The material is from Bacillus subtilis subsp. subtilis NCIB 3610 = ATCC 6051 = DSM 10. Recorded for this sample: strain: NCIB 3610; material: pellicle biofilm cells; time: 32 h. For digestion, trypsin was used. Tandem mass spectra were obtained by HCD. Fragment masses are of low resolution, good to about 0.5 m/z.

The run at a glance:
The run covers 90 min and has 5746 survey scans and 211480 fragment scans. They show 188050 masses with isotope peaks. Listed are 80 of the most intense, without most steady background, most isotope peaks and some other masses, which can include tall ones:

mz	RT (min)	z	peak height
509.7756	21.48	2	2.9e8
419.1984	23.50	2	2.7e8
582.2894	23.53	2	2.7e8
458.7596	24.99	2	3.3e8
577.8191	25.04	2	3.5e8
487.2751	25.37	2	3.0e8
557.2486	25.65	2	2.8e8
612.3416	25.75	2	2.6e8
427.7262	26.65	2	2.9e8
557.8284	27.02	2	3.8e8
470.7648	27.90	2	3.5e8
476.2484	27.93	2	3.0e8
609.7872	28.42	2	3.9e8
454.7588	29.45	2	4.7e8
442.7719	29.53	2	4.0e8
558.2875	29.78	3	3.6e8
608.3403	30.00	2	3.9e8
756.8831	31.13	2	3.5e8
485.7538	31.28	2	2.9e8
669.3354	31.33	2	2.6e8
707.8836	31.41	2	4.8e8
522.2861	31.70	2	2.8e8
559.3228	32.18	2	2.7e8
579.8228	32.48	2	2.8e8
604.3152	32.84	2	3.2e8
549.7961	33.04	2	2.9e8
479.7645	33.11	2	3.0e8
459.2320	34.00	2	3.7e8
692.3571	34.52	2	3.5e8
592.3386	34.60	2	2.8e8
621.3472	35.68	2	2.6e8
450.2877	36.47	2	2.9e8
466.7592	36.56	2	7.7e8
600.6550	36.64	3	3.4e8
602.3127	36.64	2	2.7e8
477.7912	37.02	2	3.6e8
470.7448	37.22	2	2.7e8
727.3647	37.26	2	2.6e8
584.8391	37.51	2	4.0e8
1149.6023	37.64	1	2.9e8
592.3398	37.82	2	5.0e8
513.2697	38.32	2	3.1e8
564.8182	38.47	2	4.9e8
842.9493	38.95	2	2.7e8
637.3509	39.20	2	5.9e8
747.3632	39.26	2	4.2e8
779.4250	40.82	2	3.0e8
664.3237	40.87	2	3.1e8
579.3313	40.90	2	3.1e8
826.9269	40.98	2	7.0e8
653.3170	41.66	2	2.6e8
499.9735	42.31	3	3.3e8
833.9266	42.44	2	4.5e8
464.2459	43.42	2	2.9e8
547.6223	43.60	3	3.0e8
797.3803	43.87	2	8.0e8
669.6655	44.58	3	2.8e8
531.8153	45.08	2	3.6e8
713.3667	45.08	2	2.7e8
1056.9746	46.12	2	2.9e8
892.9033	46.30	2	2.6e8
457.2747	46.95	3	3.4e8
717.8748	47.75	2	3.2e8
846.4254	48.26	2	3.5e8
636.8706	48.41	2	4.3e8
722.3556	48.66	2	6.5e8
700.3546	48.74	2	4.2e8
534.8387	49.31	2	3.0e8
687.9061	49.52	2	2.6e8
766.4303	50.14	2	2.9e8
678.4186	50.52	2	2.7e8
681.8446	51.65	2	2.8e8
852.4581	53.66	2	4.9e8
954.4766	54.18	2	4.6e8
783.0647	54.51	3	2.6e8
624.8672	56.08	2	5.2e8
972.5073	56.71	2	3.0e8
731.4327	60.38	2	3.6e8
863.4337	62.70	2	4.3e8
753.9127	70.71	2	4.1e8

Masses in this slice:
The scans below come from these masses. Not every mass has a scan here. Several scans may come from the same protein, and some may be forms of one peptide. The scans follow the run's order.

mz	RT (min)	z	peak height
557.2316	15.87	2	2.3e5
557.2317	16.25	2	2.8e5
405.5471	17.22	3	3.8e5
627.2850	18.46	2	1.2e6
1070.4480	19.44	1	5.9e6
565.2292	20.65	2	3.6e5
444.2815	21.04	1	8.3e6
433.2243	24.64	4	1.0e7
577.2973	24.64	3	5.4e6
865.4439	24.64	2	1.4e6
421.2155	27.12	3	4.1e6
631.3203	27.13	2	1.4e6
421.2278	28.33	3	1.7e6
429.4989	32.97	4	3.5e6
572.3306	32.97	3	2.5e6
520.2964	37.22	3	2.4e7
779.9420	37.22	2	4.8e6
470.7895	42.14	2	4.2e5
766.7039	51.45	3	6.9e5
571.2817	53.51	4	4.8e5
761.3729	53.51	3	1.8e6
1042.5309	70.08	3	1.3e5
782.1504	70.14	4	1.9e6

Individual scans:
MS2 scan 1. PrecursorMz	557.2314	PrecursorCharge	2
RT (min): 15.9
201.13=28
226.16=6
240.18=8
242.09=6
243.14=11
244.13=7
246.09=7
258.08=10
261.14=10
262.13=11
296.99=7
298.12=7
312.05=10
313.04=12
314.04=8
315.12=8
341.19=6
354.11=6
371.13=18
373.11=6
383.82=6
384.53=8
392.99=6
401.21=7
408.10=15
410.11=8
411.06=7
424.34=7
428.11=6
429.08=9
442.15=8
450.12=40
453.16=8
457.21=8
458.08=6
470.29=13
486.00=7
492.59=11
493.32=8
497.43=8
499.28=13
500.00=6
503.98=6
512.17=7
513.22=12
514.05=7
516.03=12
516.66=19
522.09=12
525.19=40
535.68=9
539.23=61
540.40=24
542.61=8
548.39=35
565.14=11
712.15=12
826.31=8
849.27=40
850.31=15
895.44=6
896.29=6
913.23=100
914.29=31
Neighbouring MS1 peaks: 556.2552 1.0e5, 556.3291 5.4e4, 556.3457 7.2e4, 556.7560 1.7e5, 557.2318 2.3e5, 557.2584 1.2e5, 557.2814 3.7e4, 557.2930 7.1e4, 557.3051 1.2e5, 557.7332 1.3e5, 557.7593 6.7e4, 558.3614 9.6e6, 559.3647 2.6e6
ID: TVSNM[Oxidation]DGMDK, very high
Annotation:
- 262.13: y2
- 392.99: y3
- 450.12: y4
- 565.14: y5
- 712.15: y6
- 826.31: y7
- 913.23: y8
- 457.21: y8²⁺
- 201.13: b2
- 896.29: y8-NH3
- 548.39: precursor-H2O²⁺
- 914.29: y8 isotope

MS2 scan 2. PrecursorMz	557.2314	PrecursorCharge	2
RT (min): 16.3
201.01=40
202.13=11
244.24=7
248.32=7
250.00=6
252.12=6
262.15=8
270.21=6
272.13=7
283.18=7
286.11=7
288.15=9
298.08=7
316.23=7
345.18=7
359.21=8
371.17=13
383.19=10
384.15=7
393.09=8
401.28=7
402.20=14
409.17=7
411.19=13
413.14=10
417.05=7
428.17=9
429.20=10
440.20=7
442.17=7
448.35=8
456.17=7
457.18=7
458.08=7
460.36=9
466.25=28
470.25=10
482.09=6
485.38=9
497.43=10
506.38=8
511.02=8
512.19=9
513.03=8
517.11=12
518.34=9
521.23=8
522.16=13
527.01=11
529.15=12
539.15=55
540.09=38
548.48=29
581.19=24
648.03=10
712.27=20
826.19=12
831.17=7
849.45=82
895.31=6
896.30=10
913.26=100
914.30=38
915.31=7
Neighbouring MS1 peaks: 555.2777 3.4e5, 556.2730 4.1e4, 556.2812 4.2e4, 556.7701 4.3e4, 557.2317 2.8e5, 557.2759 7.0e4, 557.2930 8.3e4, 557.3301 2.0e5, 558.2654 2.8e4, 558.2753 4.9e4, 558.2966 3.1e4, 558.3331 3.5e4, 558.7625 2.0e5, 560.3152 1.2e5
Same precursor as scan 1 and at about the same time. A modification may sit on another residue here, which would move the fragments between the two sites. The peaks in common include scan 1's b2, y2, y6, y7, y8 and y8²⁺.
ID: TVSNMDGM[Oxidation]DK, very high
Annotation:
- 262.15: y2
- 409.17: y3
- 466.25: y4
- 581.19: y5
- 712.27: y6
- 826.19: y7
- 913.26: y8
- 457.18: y8²⁺
- 201.01: b2
- 288.15: b3
- 402.20: b4
- 648.03: b6
- 895.31: y8-H2O
- 896.30: y8-NH3
- 270.21: b3-H2O
- 548.48: precursor-H2O²⁺
- 914.30: y8 isotope

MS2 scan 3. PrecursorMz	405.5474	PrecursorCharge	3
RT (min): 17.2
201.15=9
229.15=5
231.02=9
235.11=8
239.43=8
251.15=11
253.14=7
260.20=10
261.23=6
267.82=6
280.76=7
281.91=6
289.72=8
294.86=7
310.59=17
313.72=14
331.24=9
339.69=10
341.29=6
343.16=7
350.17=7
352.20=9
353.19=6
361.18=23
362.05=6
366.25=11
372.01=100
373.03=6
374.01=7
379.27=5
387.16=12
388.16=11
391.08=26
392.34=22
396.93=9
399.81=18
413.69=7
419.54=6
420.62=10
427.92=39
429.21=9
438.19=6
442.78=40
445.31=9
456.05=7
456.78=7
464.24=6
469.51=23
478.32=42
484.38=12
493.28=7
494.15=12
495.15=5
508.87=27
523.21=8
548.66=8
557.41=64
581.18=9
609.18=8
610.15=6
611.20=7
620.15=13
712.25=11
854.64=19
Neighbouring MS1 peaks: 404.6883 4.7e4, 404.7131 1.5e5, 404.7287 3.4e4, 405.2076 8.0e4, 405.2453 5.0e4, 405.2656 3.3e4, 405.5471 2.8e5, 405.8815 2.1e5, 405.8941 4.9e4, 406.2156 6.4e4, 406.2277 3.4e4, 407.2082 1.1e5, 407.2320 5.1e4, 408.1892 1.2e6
ID: TPNRHDYALK, very high
Annotation:
- 260.20: y2
- 331.24: y3
- 494.15: y4
- 609.18: y5
- 508.87: y8²⁺
- 339.69: y8³⁺
- 557.41: y9²⁺
- 372.01: y9³⁺
- 361.18: b6²⁺
- 442.78: b7²⁺
- 478.32: b8²⁺
- 352.20: b6-H2O²⁺
- 399.81: precursor-H2O³⁺
- 495.15: y4 isotope

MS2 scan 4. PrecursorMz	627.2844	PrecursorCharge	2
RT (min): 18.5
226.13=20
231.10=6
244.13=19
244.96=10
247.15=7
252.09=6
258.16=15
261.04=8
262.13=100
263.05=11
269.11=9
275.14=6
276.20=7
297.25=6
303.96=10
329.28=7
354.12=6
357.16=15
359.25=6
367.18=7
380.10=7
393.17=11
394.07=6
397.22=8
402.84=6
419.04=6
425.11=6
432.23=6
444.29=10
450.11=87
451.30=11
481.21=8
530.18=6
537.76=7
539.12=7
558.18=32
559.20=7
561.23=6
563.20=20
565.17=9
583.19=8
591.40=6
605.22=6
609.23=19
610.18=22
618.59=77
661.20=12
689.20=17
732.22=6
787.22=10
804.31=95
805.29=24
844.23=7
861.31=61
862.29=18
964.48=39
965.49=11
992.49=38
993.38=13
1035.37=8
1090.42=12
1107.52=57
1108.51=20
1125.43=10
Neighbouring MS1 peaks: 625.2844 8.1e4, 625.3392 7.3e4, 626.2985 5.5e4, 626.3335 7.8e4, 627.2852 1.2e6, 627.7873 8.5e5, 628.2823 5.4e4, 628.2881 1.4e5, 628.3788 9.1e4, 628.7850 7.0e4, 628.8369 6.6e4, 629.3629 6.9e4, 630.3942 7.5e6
Against scan 1, this peptide measures about 140.11 Da heavier. The peaks in common include scan 1's y2, y3, y4 and y5.
ID: RTVSNMDGMDK, very high
Annotation:
- 262.13: y2
- 393.17: y3
- 450.11: y4
- 565.17: y5
- 258.16: b2
- 357.16: b3
- 444.29: b4
- 558.18: b5
- 689.20: b6
- 804.31: b7
- 861.31: b8
- 992.49: b9
- 1107.52: b10
- 244.13: y2-H2O
- 432.23: y4-H2O
- 787.22: b7-NH3
- 844.23: b8-NH3
- 1090.42: b10-NH3
- 329.28: a3
- 530.18: a5
- 618.59: precursor-H2O²⁺
- 451.30: y4 isotope
- 559.20: b5 isotope
- 805.29: b7 isotope
- 862.29: b8 isotope
- 993.38: b9 isotope
- 1108.51: b10 isotope

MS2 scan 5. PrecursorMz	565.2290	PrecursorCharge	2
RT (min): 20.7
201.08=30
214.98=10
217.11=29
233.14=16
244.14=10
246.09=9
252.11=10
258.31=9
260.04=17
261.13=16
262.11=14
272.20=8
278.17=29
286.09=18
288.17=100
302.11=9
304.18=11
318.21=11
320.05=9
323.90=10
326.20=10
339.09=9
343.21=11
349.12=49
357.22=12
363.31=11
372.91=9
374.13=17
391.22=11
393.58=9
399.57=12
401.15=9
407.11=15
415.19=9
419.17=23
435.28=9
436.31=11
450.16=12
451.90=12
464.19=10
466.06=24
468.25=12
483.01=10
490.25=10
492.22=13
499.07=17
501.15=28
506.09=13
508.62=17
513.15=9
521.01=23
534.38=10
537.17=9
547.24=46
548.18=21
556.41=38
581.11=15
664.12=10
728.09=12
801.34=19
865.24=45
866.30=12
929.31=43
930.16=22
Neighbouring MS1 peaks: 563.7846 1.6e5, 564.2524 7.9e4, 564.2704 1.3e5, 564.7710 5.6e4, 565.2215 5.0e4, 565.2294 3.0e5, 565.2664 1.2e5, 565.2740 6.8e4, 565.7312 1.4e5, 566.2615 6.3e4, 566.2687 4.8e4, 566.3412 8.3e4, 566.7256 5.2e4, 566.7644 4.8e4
Relative to scan 1, the neutral mass is about 16.00 Da heavier. Recurring here: scan 1's b2 and y2. Shifted by that mass: scan 1's y4 to 466.06, y5 to 581.11, y6 to 728.09, y8 to 929.31.
ID: TVSNM[Oxidation]DGM[Oxidation]DK, very high
Annotation:
- 262.11: y2
- 466.06: y4
- 581.11: y5
- 728.09: y6
- 929.31: y8
- 201.08: b2
- 288.17: b3
- 244.14: y2-H2O
- 260.04: a3
- 374.13: a4
- 556.41: precursor-H2O²⁺
- 930.16: y8 isotope

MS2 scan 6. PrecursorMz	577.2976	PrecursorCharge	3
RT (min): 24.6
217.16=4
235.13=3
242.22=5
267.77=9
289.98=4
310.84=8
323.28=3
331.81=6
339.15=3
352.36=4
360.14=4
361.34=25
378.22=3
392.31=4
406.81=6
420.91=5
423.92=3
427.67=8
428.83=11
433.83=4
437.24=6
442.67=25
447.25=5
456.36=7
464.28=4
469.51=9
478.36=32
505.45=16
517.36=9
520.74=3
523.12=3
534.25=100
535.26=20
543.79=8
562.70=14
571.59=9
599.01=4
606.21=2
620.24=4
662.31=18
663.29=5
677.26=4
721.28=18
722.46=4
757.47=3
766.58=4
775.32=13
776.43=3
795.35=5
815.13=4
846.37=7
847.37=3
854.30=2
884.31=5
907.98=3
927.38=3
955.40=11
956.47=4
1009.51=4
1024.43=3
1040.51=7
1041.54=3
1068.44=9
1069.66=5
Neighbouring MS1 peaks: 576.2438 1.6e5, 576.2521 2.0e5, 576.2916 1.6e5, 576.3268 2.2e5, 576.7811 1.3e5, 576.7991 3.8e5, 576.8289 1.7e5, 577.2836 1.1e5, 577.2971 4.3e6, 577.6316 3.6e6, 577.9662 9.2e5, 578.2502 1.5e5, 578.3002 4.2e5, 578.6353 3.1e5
Relative to scan 3, the neutral mass is about 515.25 Da heavier. Recurring here: scan 3's b6²⁺, b7²⁺ and b8²⁺. Shifted by that mass, divided by the ion's charge: that scan's y2 to 775.32 (y6 here), y3 to 846.37 (y7 here), y4 to 1009.51 (y8 here), y9³⁺ to 543.79 (y13³⁺ here).
ID: TPNRHDYALKPFDR, very high
Annotation:
- 437.24: y3
- 534.25: y4
- 267.77: y4²⁺
- 662.31: y5
- 775.32: y6
- 846.37: y7
- 1009.51: y8
- 505.45: y8²⁺
- 562.70: y9²⁺
- 543.79: y13³⁺
- 235.13: b4²⁺
- 606.21: b5
- 721.28: b6
- 361.34: b6²⁺
- 884.31: b7
- 442.67: b7²⁺
- 955.40: b8
- 478.36: b8²⁺
- 1068.44: b9
- 469.51: b8-H2O²⁺ or b8-NH3²⁺
- 571.59: precursor-H2O³⁺
- 535.26: y4 isotope
- 663.29: y5 isotope
- 722.46: b6 isotope
- 776.43: y6 isotope
- 847.37: y7 isotope
- 956.47: b8 isotope

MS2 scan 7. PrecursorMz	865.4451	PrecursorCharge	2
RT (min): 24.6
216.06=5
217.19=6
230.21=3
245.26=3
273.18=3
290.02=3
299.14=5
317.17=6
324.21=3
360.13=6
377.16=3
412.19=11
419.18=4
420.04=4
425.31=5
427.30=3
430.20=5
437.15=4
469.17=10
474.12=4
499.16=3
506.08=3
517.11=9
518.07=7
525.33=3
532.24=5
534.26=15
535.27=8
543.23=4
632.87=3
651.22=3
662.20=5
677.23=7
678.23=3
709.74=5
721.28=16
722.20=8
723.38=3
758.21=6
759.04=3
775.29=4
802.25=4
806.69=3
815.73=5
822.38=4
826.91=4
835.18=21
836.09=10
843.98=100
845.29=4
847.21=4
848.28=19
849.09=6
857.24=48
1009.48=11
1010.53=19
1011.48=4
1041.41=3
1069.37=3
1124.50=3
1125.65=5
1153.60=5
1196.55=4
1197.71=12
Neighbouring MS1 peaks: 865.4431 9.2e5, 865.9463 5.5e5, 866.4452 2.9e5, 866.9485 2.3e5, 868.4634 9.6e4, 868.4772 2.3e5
The same neutral mass as scan 6, in a different charge state and at about the same time. The peaks in common include scan 6's b6, y3, y4, y5, y6 and y8.
ID: TPNRHDYALKPFDR, very high
Annotation:
- 290.02: y2
- 437.15: y3
- 534.26: y4
- 662.20: y5
- 775.29: y6
- 1009.48: y8
- 1124.50: y9
- 469.17: b4
- 721.28: b6
- 1196.55: b10
- 419.18: y3-H2O
- 517.11: y4-NH3
- 857.24: precursor-NH3²⁺
- 722.20: b6 isotope

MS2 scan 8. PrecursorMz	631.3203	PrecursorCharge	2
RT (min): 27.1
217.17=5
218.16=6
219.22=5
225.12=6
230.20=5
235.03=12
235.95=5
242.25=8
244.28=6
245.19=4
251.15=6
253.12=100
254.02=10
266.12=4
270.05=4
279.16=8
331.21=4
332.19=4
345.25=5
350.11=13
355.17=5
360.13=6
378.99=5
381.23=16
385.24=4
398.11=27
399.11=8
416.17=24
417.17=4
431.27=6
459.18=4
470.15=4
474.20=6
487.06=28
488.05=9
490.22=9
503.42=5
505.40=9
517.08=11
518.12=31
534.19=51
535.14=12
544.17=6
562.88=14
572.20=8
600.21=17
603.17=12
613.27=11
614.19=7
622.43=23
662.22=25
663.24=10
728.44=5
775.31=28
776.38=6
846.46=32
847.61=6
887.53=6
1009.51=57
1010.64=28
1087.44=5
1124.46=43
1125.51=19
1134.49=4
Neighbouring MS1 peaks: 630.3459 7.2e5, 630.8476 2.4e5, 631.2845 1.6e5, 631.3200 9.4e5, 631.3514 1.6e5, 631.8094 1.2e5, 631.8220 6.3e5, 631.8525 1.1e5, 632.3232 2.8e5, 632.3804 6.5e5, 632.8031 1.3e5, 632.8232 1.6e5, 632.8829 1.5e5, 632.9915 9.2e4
Against scan 6, this peptide measures about 468.24 Da lighter. The peaks in common include scan 6's y4, y5, y6, y7, y8, y8²⁺ and y9²⁺. Moved by the same mass: that scan's b6 to 253.12 (b2 here), b7 to 416.17 (b3 here), b8 to 487.06 (b4 here), b9 to 600.21 (b5 here).
ID: HDYALKPFDR, very high
Annotation:
- 534.19: y4
- 662.22: y5
- 775.31: y6
- 846.46: y7
- 1009.51: y8
- 505.40: y8²⁺
- 1124.46: y9
- 562.88: y9²⁺
- 253.12: b2
- 416.17: b3
- 487.06: b4
- 600.21: b5
- 728.44: b6
- 1087.44: b9
- 517.08: y4-NH3
- 235.03: b2-H2O
- 398.11: b3-H2O
- 225.12: a2
- 459.18: a4
- 572.20: a5
- 622.43: precursor-H2O²⁺
- 399.11: b3-H2O isotope
- 417.17: b3 isotope
- 488.05: b4 isotope
- 535.14: y4 isotope
- 663.24: y5 isotope
- 776.38: y6 isotope
- 847.61: y7 isotope
- 1010.64: y8 isotope
- 1125.51: y9 isotope

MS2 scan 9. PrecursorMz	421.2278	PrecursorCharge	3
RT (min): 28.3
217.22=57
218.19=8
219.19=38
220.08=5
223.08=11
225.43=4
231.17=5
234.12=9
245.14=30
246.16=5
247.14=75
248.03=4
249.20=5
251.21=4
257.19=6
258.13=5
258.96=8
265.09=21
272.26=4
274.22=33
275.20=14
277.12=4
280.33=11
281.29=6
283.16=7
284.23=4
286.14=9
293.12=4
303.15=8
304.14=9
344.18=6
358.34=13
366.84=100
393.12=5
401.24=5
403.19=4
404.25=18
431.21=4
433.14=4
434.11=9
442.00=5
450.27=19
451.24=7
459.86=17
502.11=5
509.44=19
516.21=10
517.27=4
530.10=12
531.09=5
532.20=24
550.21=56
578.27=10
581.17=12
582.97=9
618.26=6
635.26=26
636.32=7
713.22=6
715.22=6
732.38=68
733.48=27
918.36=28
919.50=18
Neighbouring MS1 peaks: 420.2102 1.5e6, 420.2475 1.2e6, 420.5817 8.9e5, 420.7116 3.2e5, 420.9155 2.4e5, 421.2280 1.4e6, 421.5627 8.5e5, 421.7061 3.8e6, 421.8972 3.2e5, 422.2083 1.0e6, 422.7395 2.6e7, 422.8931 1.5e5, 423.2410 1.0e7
ID: PFVGEPGQFKR, very high
Annotation:
- 303.15: y2
- 450.27: y3
- 578.27: y4
- 635.26: y5
- 732.38: y6
- 366.84: y6²⁺
- 431.21: y7²⁺
- 918.36: y8
- 459.86: y8²⁺
- 509.44: y9²⁺
- 582.97: y10²⁺
- 245.14: b2
- 344.18: b3
- 401.24: b4
- 530.10: b5
- 286.14: y2-NH3
- 433.14: y3-NH3
- 618.26: y5-NH3
- 451.24: y3 isotope
- 531.09: b5 isotope
- 636.32: y5 isotope
- 733.48: y6 isotope
- 919.50: y8 isotope

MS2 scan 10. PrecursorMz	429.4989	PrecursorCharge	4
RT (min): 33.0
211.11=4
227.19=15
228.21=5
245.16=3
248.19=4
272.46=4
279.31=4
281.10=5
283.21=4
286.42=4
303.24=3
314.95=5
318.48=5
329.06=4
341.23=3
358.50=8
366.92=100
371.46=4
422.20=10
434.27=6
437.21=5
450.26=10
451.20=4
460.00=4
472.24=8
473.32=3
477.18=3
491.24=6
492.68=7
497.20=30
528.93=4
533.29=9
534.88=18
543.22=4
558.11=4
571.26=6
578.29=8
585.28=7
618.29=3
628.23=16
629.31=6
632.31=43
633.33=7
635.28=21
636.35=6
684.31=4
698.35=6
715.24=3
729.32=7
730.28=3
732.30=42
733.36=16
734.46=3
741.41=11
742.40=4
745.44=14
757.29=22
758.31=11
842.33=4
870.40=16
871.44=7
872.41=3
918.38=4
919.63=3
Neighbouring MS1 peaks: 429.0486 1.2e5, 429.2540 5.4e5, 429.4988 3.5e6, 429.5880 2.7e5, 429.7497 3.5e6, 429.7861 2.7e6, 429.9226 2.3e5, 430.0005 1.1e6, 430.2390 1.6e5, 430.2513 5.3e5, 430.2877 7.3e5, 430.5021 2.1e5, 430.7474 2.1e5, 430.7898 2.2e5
Compared with scan 9, this peptide measures about 453.30 Da heavier. The peaks in common include scan 9's y2, y3, y4, y5, y6, y6²⁺ and y8. Moved by the same mass: that scan's b2 to 698.35 (b6 here).
ID: IIARPFVGEPGQFKR, very high
Annotation:
- 303.24: y2
- 450.26: y3
- 578.29: y4
- 635.28: y5
- 732.30: y6
- 366.92: y6²⁺
- 918.38: y8
- 497.20: y13³⁺
- 534.88: y14³⁺
- 227.19: b2
- 698.35: b6
- 618.29: y5-NH3
- 422.20: y7-H2O²⁺
- 437.21: b4-NH3
- 533.29: b5-H2O
- 451.20: y3 isotope
- 636.35: y5 isotope
- 733.36: y6 isotope

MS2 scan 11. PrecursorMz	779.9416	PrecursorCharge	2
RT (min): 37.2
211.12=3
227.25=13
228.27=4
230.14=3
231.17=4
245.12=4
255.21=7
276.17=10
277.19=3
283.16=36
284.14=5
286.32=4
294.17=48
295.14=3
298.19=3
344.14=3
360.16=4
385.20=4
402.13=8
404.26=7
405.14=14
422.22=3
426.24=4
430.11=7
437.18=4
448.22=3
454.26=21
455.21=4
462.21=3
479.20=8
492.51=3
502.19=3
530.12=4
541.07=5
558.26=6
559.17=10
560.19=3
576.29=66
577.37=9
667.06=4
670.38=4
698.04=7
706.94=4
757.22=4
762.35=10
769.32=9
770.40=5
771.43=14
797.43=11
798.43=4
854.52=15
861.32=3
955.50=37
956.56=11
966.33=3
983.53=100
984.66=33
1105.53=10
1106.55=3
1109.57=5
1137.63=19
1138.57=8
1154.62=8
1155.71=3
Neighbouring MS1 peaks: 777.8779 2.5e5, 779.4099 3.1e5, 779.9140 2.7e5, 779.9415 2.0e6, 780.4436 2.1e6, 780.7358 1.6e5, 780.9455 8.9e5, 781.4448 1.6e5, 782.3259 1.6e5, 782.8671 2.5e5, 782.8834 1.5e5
Compared with scan 10, the neutral mass is about 156.10 Da lighter. Shared peaks include scan 10's b2. Moved by the same mass: that scan's y3 to 294.17 (y2 here), y4 to 422.22 (y3 here), y5 to 479.20 (y4 here), y6 to 576.29 (y5 here), y8 to 762.35 (y7 here).
ID: IIARPFVGEPGQFK, very high
Annotation:
- 294.17: y2
- 422.22: y3
- 479.20: y4
- 576.29: y5
- 762.35: y7
- 1105.53: y10
- 227.25: b2
- 298.19: b3
- 454.26: b4
- 797.43: b7
- 854.52: b8
- 983.53: b9
- 1137.63: b11
- 276.17: y2-H2O
- 404.26: y3-H2O
- 405.14: y3-NH3
- 462.21: y4-NH3
- 558.26: y5-H2O
- 559.17: y5-NH3
- 437.18: b4-NH3
- 426.24: a4
- 670.38: a6
- 955.50: a9
- 1109.57: a11
- 455.21: b4 isotope
- 560.19: y5-NH3 isotope
- 577.37: y5 isotope
- 798.43: b7 isotope
- 984.66: b9 isotope
- 1106.55: y10 isotope
- 1138.57: b11 isotope

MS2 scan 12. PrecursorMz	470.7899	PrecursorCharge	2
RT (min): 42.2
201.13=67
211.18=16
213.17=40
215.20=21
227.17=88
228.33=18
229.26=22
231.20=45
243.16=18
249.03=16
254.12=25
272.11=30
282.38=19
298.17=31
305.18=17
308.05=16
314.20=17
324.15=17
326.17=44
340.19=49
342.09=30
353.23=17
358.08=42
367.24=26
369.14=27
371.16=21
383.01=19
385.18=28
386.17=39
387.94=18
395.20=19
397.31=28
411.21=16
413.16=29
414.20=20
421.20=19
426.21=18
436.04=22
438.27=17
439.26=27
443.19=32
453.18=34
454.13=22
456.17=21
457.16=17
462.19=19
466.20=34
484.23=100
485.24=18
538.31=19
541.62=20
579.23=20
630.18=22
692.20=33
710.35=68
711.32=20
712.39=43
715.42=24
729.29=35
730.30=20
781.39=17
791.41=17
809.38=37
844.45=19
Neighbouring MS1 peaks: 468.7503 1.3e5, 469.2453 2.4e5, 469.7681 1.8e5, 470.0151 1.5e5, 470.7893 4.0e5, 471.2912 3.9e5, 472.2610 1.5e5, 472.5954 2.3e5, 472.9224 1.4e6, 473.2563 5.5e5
ID: no peptide assigned

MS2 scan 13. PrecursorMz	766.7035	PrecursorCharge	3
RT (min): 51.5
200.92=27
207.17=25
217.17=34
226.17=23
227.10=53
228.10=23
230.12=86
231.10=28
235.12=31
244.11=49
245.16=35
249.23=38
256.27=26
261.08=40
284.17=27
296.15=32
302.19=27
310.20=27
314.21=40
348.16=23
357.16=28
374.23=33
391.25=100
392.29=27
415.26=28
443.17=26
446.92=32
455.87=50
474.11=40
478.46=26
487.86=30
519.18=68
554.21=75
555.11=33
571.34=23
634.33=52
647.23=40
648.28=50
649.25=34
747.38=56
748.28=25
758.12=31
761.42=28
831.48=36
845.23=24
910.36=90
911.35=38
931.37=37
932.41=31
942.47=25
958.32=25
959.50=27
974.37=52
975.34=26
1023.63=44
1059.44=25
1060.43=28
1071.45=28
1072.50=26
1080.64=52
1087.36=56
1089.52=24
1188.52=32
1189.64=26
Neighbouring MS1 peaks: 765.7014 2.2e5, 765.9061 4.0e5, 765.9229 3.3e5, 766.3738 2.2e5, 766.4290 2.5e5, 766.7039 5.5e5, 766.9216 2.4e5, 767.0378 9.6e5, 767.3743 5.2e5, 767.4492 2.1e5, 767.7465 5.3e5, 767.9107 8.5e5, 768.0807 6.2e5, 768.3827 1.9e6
ID: DTMTGHWEIM[Oxidation]GLYIDKPFK, low or DTM[Oxidation]TGHWEIMGLYIDKPFK, low
The peaks do not settle the modification site.
Annotation (top candidate):
- 391.25: y3
- 519.18: y4
- 634.33: y5
- 747.38: y6
- 910.36: y7
- 455.87: y7²⁺
- 1023.63: y8
- 1080.64: y9
- 217.17: b2
- 348.16: b3
- 415.26: b7²⁺
- 958.32: b8
- 1071.45: b9
- 374.23: y6²⁺ or y3-NH3
- 392.29: y3 isotope
- 748.28: y6 isotope
- 911.35: y7 isotope

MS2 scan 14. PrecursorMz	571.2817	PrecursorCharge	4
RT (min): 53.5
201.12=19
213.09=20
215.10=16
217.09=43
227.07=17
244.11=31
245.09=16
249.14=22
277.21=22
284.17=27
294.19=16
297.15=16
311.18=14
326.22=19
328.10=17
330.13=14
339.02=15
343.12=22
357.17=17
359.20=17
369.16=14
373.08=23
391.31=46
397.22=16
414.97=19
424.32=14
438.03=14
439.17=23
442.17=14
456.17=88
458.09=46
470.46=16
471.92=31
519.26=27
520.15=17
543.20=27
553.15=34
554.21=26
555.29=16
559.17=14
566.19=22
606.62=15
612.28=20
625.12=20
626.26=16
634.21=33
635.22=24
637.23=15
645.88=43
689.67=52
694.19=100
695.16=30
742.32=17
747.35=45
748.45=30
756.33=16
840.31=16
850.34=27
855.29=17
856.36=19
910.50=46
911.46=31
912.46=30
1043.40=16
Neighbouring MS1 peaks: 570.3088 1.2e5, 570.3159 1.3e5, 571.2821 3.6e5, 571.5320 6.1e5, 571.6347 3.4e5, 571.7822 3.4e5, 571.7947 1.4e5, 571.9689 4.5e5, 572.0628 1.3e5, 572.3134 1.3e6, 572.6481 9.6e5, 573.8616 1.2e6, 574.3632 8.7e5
ID: DTMTGHWEIMGLYIDKPFK, very high
Annotation:
- 294.19: y2
- 391.31: y3
- 519.26: y4
- 634.21: y5
- 747.35: y6
- 910.50: y7
- 612.28: y15³⁺
- 645.88: y16³⁺
- 689.67: y17³⁺
- 217.09: b2
- 911.46: y7 isotope

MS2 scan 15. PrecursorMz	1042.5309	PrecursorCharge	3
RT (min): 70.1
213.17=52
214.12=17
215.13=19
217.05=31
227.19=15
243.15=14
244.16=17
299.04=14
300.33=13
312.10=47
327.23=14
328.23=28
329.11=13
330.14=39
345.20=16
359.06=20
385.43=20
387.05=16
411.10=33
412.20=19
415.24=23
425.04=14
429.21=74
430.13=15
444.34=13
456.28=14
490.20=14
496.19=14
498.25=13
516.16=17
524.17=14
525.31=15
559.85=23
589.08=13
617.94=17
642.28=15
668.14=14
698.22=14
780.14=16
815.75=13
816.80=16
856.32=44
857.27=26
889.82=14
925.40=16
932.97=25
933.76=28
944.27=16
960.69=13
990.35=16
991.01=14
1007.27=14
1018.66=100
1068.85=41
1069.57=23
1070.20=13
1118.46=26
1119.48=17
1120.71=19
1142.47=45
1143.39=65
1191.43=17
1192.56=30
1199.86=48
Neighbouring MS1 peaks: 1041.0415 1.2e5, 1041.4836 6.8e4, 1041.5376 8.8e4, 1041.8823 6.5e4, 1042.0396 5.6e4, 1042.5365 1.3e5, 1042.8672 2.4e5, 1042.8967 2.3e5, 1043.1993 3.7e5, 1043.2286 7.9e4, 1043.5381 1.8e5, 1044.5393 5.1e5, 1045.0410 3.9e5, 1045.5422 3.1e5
ID: VIDTLGEDFTGLSFANLVDFDALFGHRR, high
Annotation:
- 525.31: y4
- 856.32: y7
- 1118.46: y9
- 559.85: y9²⁺
- 815.75: y14²⁺
- 889.82: y15²⁺
- 932.97: y16²⁺
- 1068.85: y19²⁺
- 1142.47: y20²⁺
- 1199.86: y21²⁺
- 933.76: y25³⁺
- 213.17: b2
- 328.23: b3
- 429.21: b4
- 990.35: b9
- 411.10: b4-H2O
- 430.13: b4 isotope
- 857.27: y7 isotope
- 1119.48: y9 isotope

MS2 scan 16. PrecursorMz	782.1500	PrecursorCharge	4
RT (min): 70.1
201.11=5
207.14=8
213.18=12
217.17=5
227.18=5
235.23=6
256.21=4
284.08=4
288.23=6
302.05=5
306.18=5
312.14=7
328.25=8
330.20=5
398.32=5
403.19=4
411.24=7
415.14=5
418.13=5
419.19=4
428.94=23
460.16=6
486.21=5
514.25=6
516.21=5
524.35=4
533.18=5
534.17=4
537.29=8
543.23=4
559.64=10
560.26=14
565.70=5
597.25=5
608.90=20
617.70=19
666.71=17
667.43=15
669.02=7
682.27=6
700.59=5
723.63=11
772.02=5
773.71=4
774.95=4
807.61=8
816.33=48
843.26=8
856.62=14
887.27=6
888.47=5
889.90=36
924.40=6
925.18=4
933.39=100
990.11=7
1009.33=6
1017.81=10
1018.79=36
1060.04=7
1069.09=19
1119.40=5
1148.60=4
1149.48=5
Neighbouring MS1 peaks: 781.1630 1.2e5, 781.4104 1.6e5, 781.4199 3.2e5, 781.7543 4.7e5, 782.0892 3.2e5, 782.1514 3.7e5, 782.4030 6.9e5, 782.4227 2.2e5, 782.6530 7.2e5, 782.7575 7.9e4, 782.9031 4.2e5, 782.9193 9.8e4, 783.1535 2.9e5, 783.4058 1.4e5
Same neutral mass as scan 15, in a different charge state and at about the same time. Recurring here: scan 15's b2, b3, y7, y9²⁺, y15²⁺ and y16²⁺.
ID: VIDTLGEDFTGLSFANLVDFDALFGHRR, very high
Annotation:
- 856.62: y7
- 428.94: y7²⁺
- 560.26: y9²⁺
- 617.70: y10²⁺
- 666.71: y11²⁺
- 723.63: y12²⁺
- 816.33: y14²⁺
- 889.90: y15²⁺
- 933.39: y16²⁺
- 1017.81: y18²⁺
- 213.18: b2
- 328.25: b3
- 1148.60: b11
- 411.24: b4-H2O
- 524.35: b5-H2O
- 843.26: b8 or y22³⁺

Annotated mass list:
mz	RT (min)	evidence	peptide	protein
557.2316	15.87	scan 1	TVSNM[Oxidation]DGMDK	drm
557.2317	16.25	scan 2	TVSNMDGM[Oxidation]DK	drm
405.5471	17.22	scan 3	TPNRHDYALK	drm
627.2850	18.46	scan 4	RTVSNMDGMDK	drm
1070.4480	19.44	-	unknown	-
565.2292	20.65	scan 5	TVSNM[Oxidation]DGM[Oxidation]DK	drm
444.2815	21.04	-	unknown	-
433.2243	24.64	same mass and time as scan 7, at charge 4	TPNRHDYALKPFDR	drm
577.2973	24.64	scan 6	TPNRHDYALKPFDR	drm
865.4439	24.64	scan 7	TPNRHDYALKPFDR	drm
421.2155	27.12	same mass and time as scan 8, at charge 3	HDYALKPFDR	drm
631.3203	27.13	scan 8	HDYALKPFDR	drm
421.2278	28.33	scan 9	PFVGEPGQFKR	drm
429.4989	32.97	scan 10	IIARPFVGEPGQFKR	drm
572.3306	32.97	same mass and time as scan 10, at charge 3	IIARPFVGEPGQFKR	drm
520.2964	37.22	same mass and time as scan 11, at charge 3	IIARPFVGEPGQFK	drm
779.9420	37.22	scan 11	IIARPFVGEPGQFK	drm
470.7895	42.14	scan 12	unknown	-
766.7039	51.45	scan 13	DTMTGHWEIM[Oxidation]GLYIDKPFK (site uncertain)	drm
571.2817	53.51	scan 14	DTMTGHWEIMGLYIDKPFK	drm
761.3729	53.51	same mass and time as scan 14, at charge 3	DTMTGHWEIMGLYIDKPFK	drm
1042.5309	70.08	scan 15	VIDTLGEDFTGLSFANLVDFDALFGHRR	drm
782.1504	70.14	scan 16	VIDTLGEDFTGLSFANLVDFDALFGHRR	drm

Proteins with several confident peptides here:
- Scans 1, 2, 3, 4, 5, 6, 7, 8, 9, 10, 11, 13, 14, 15 and 16: 10 peptides of Phosphopentomutase (drm, P46353). These scans cover residues 86-104, 196-224 and 257-295 of its 394 residues.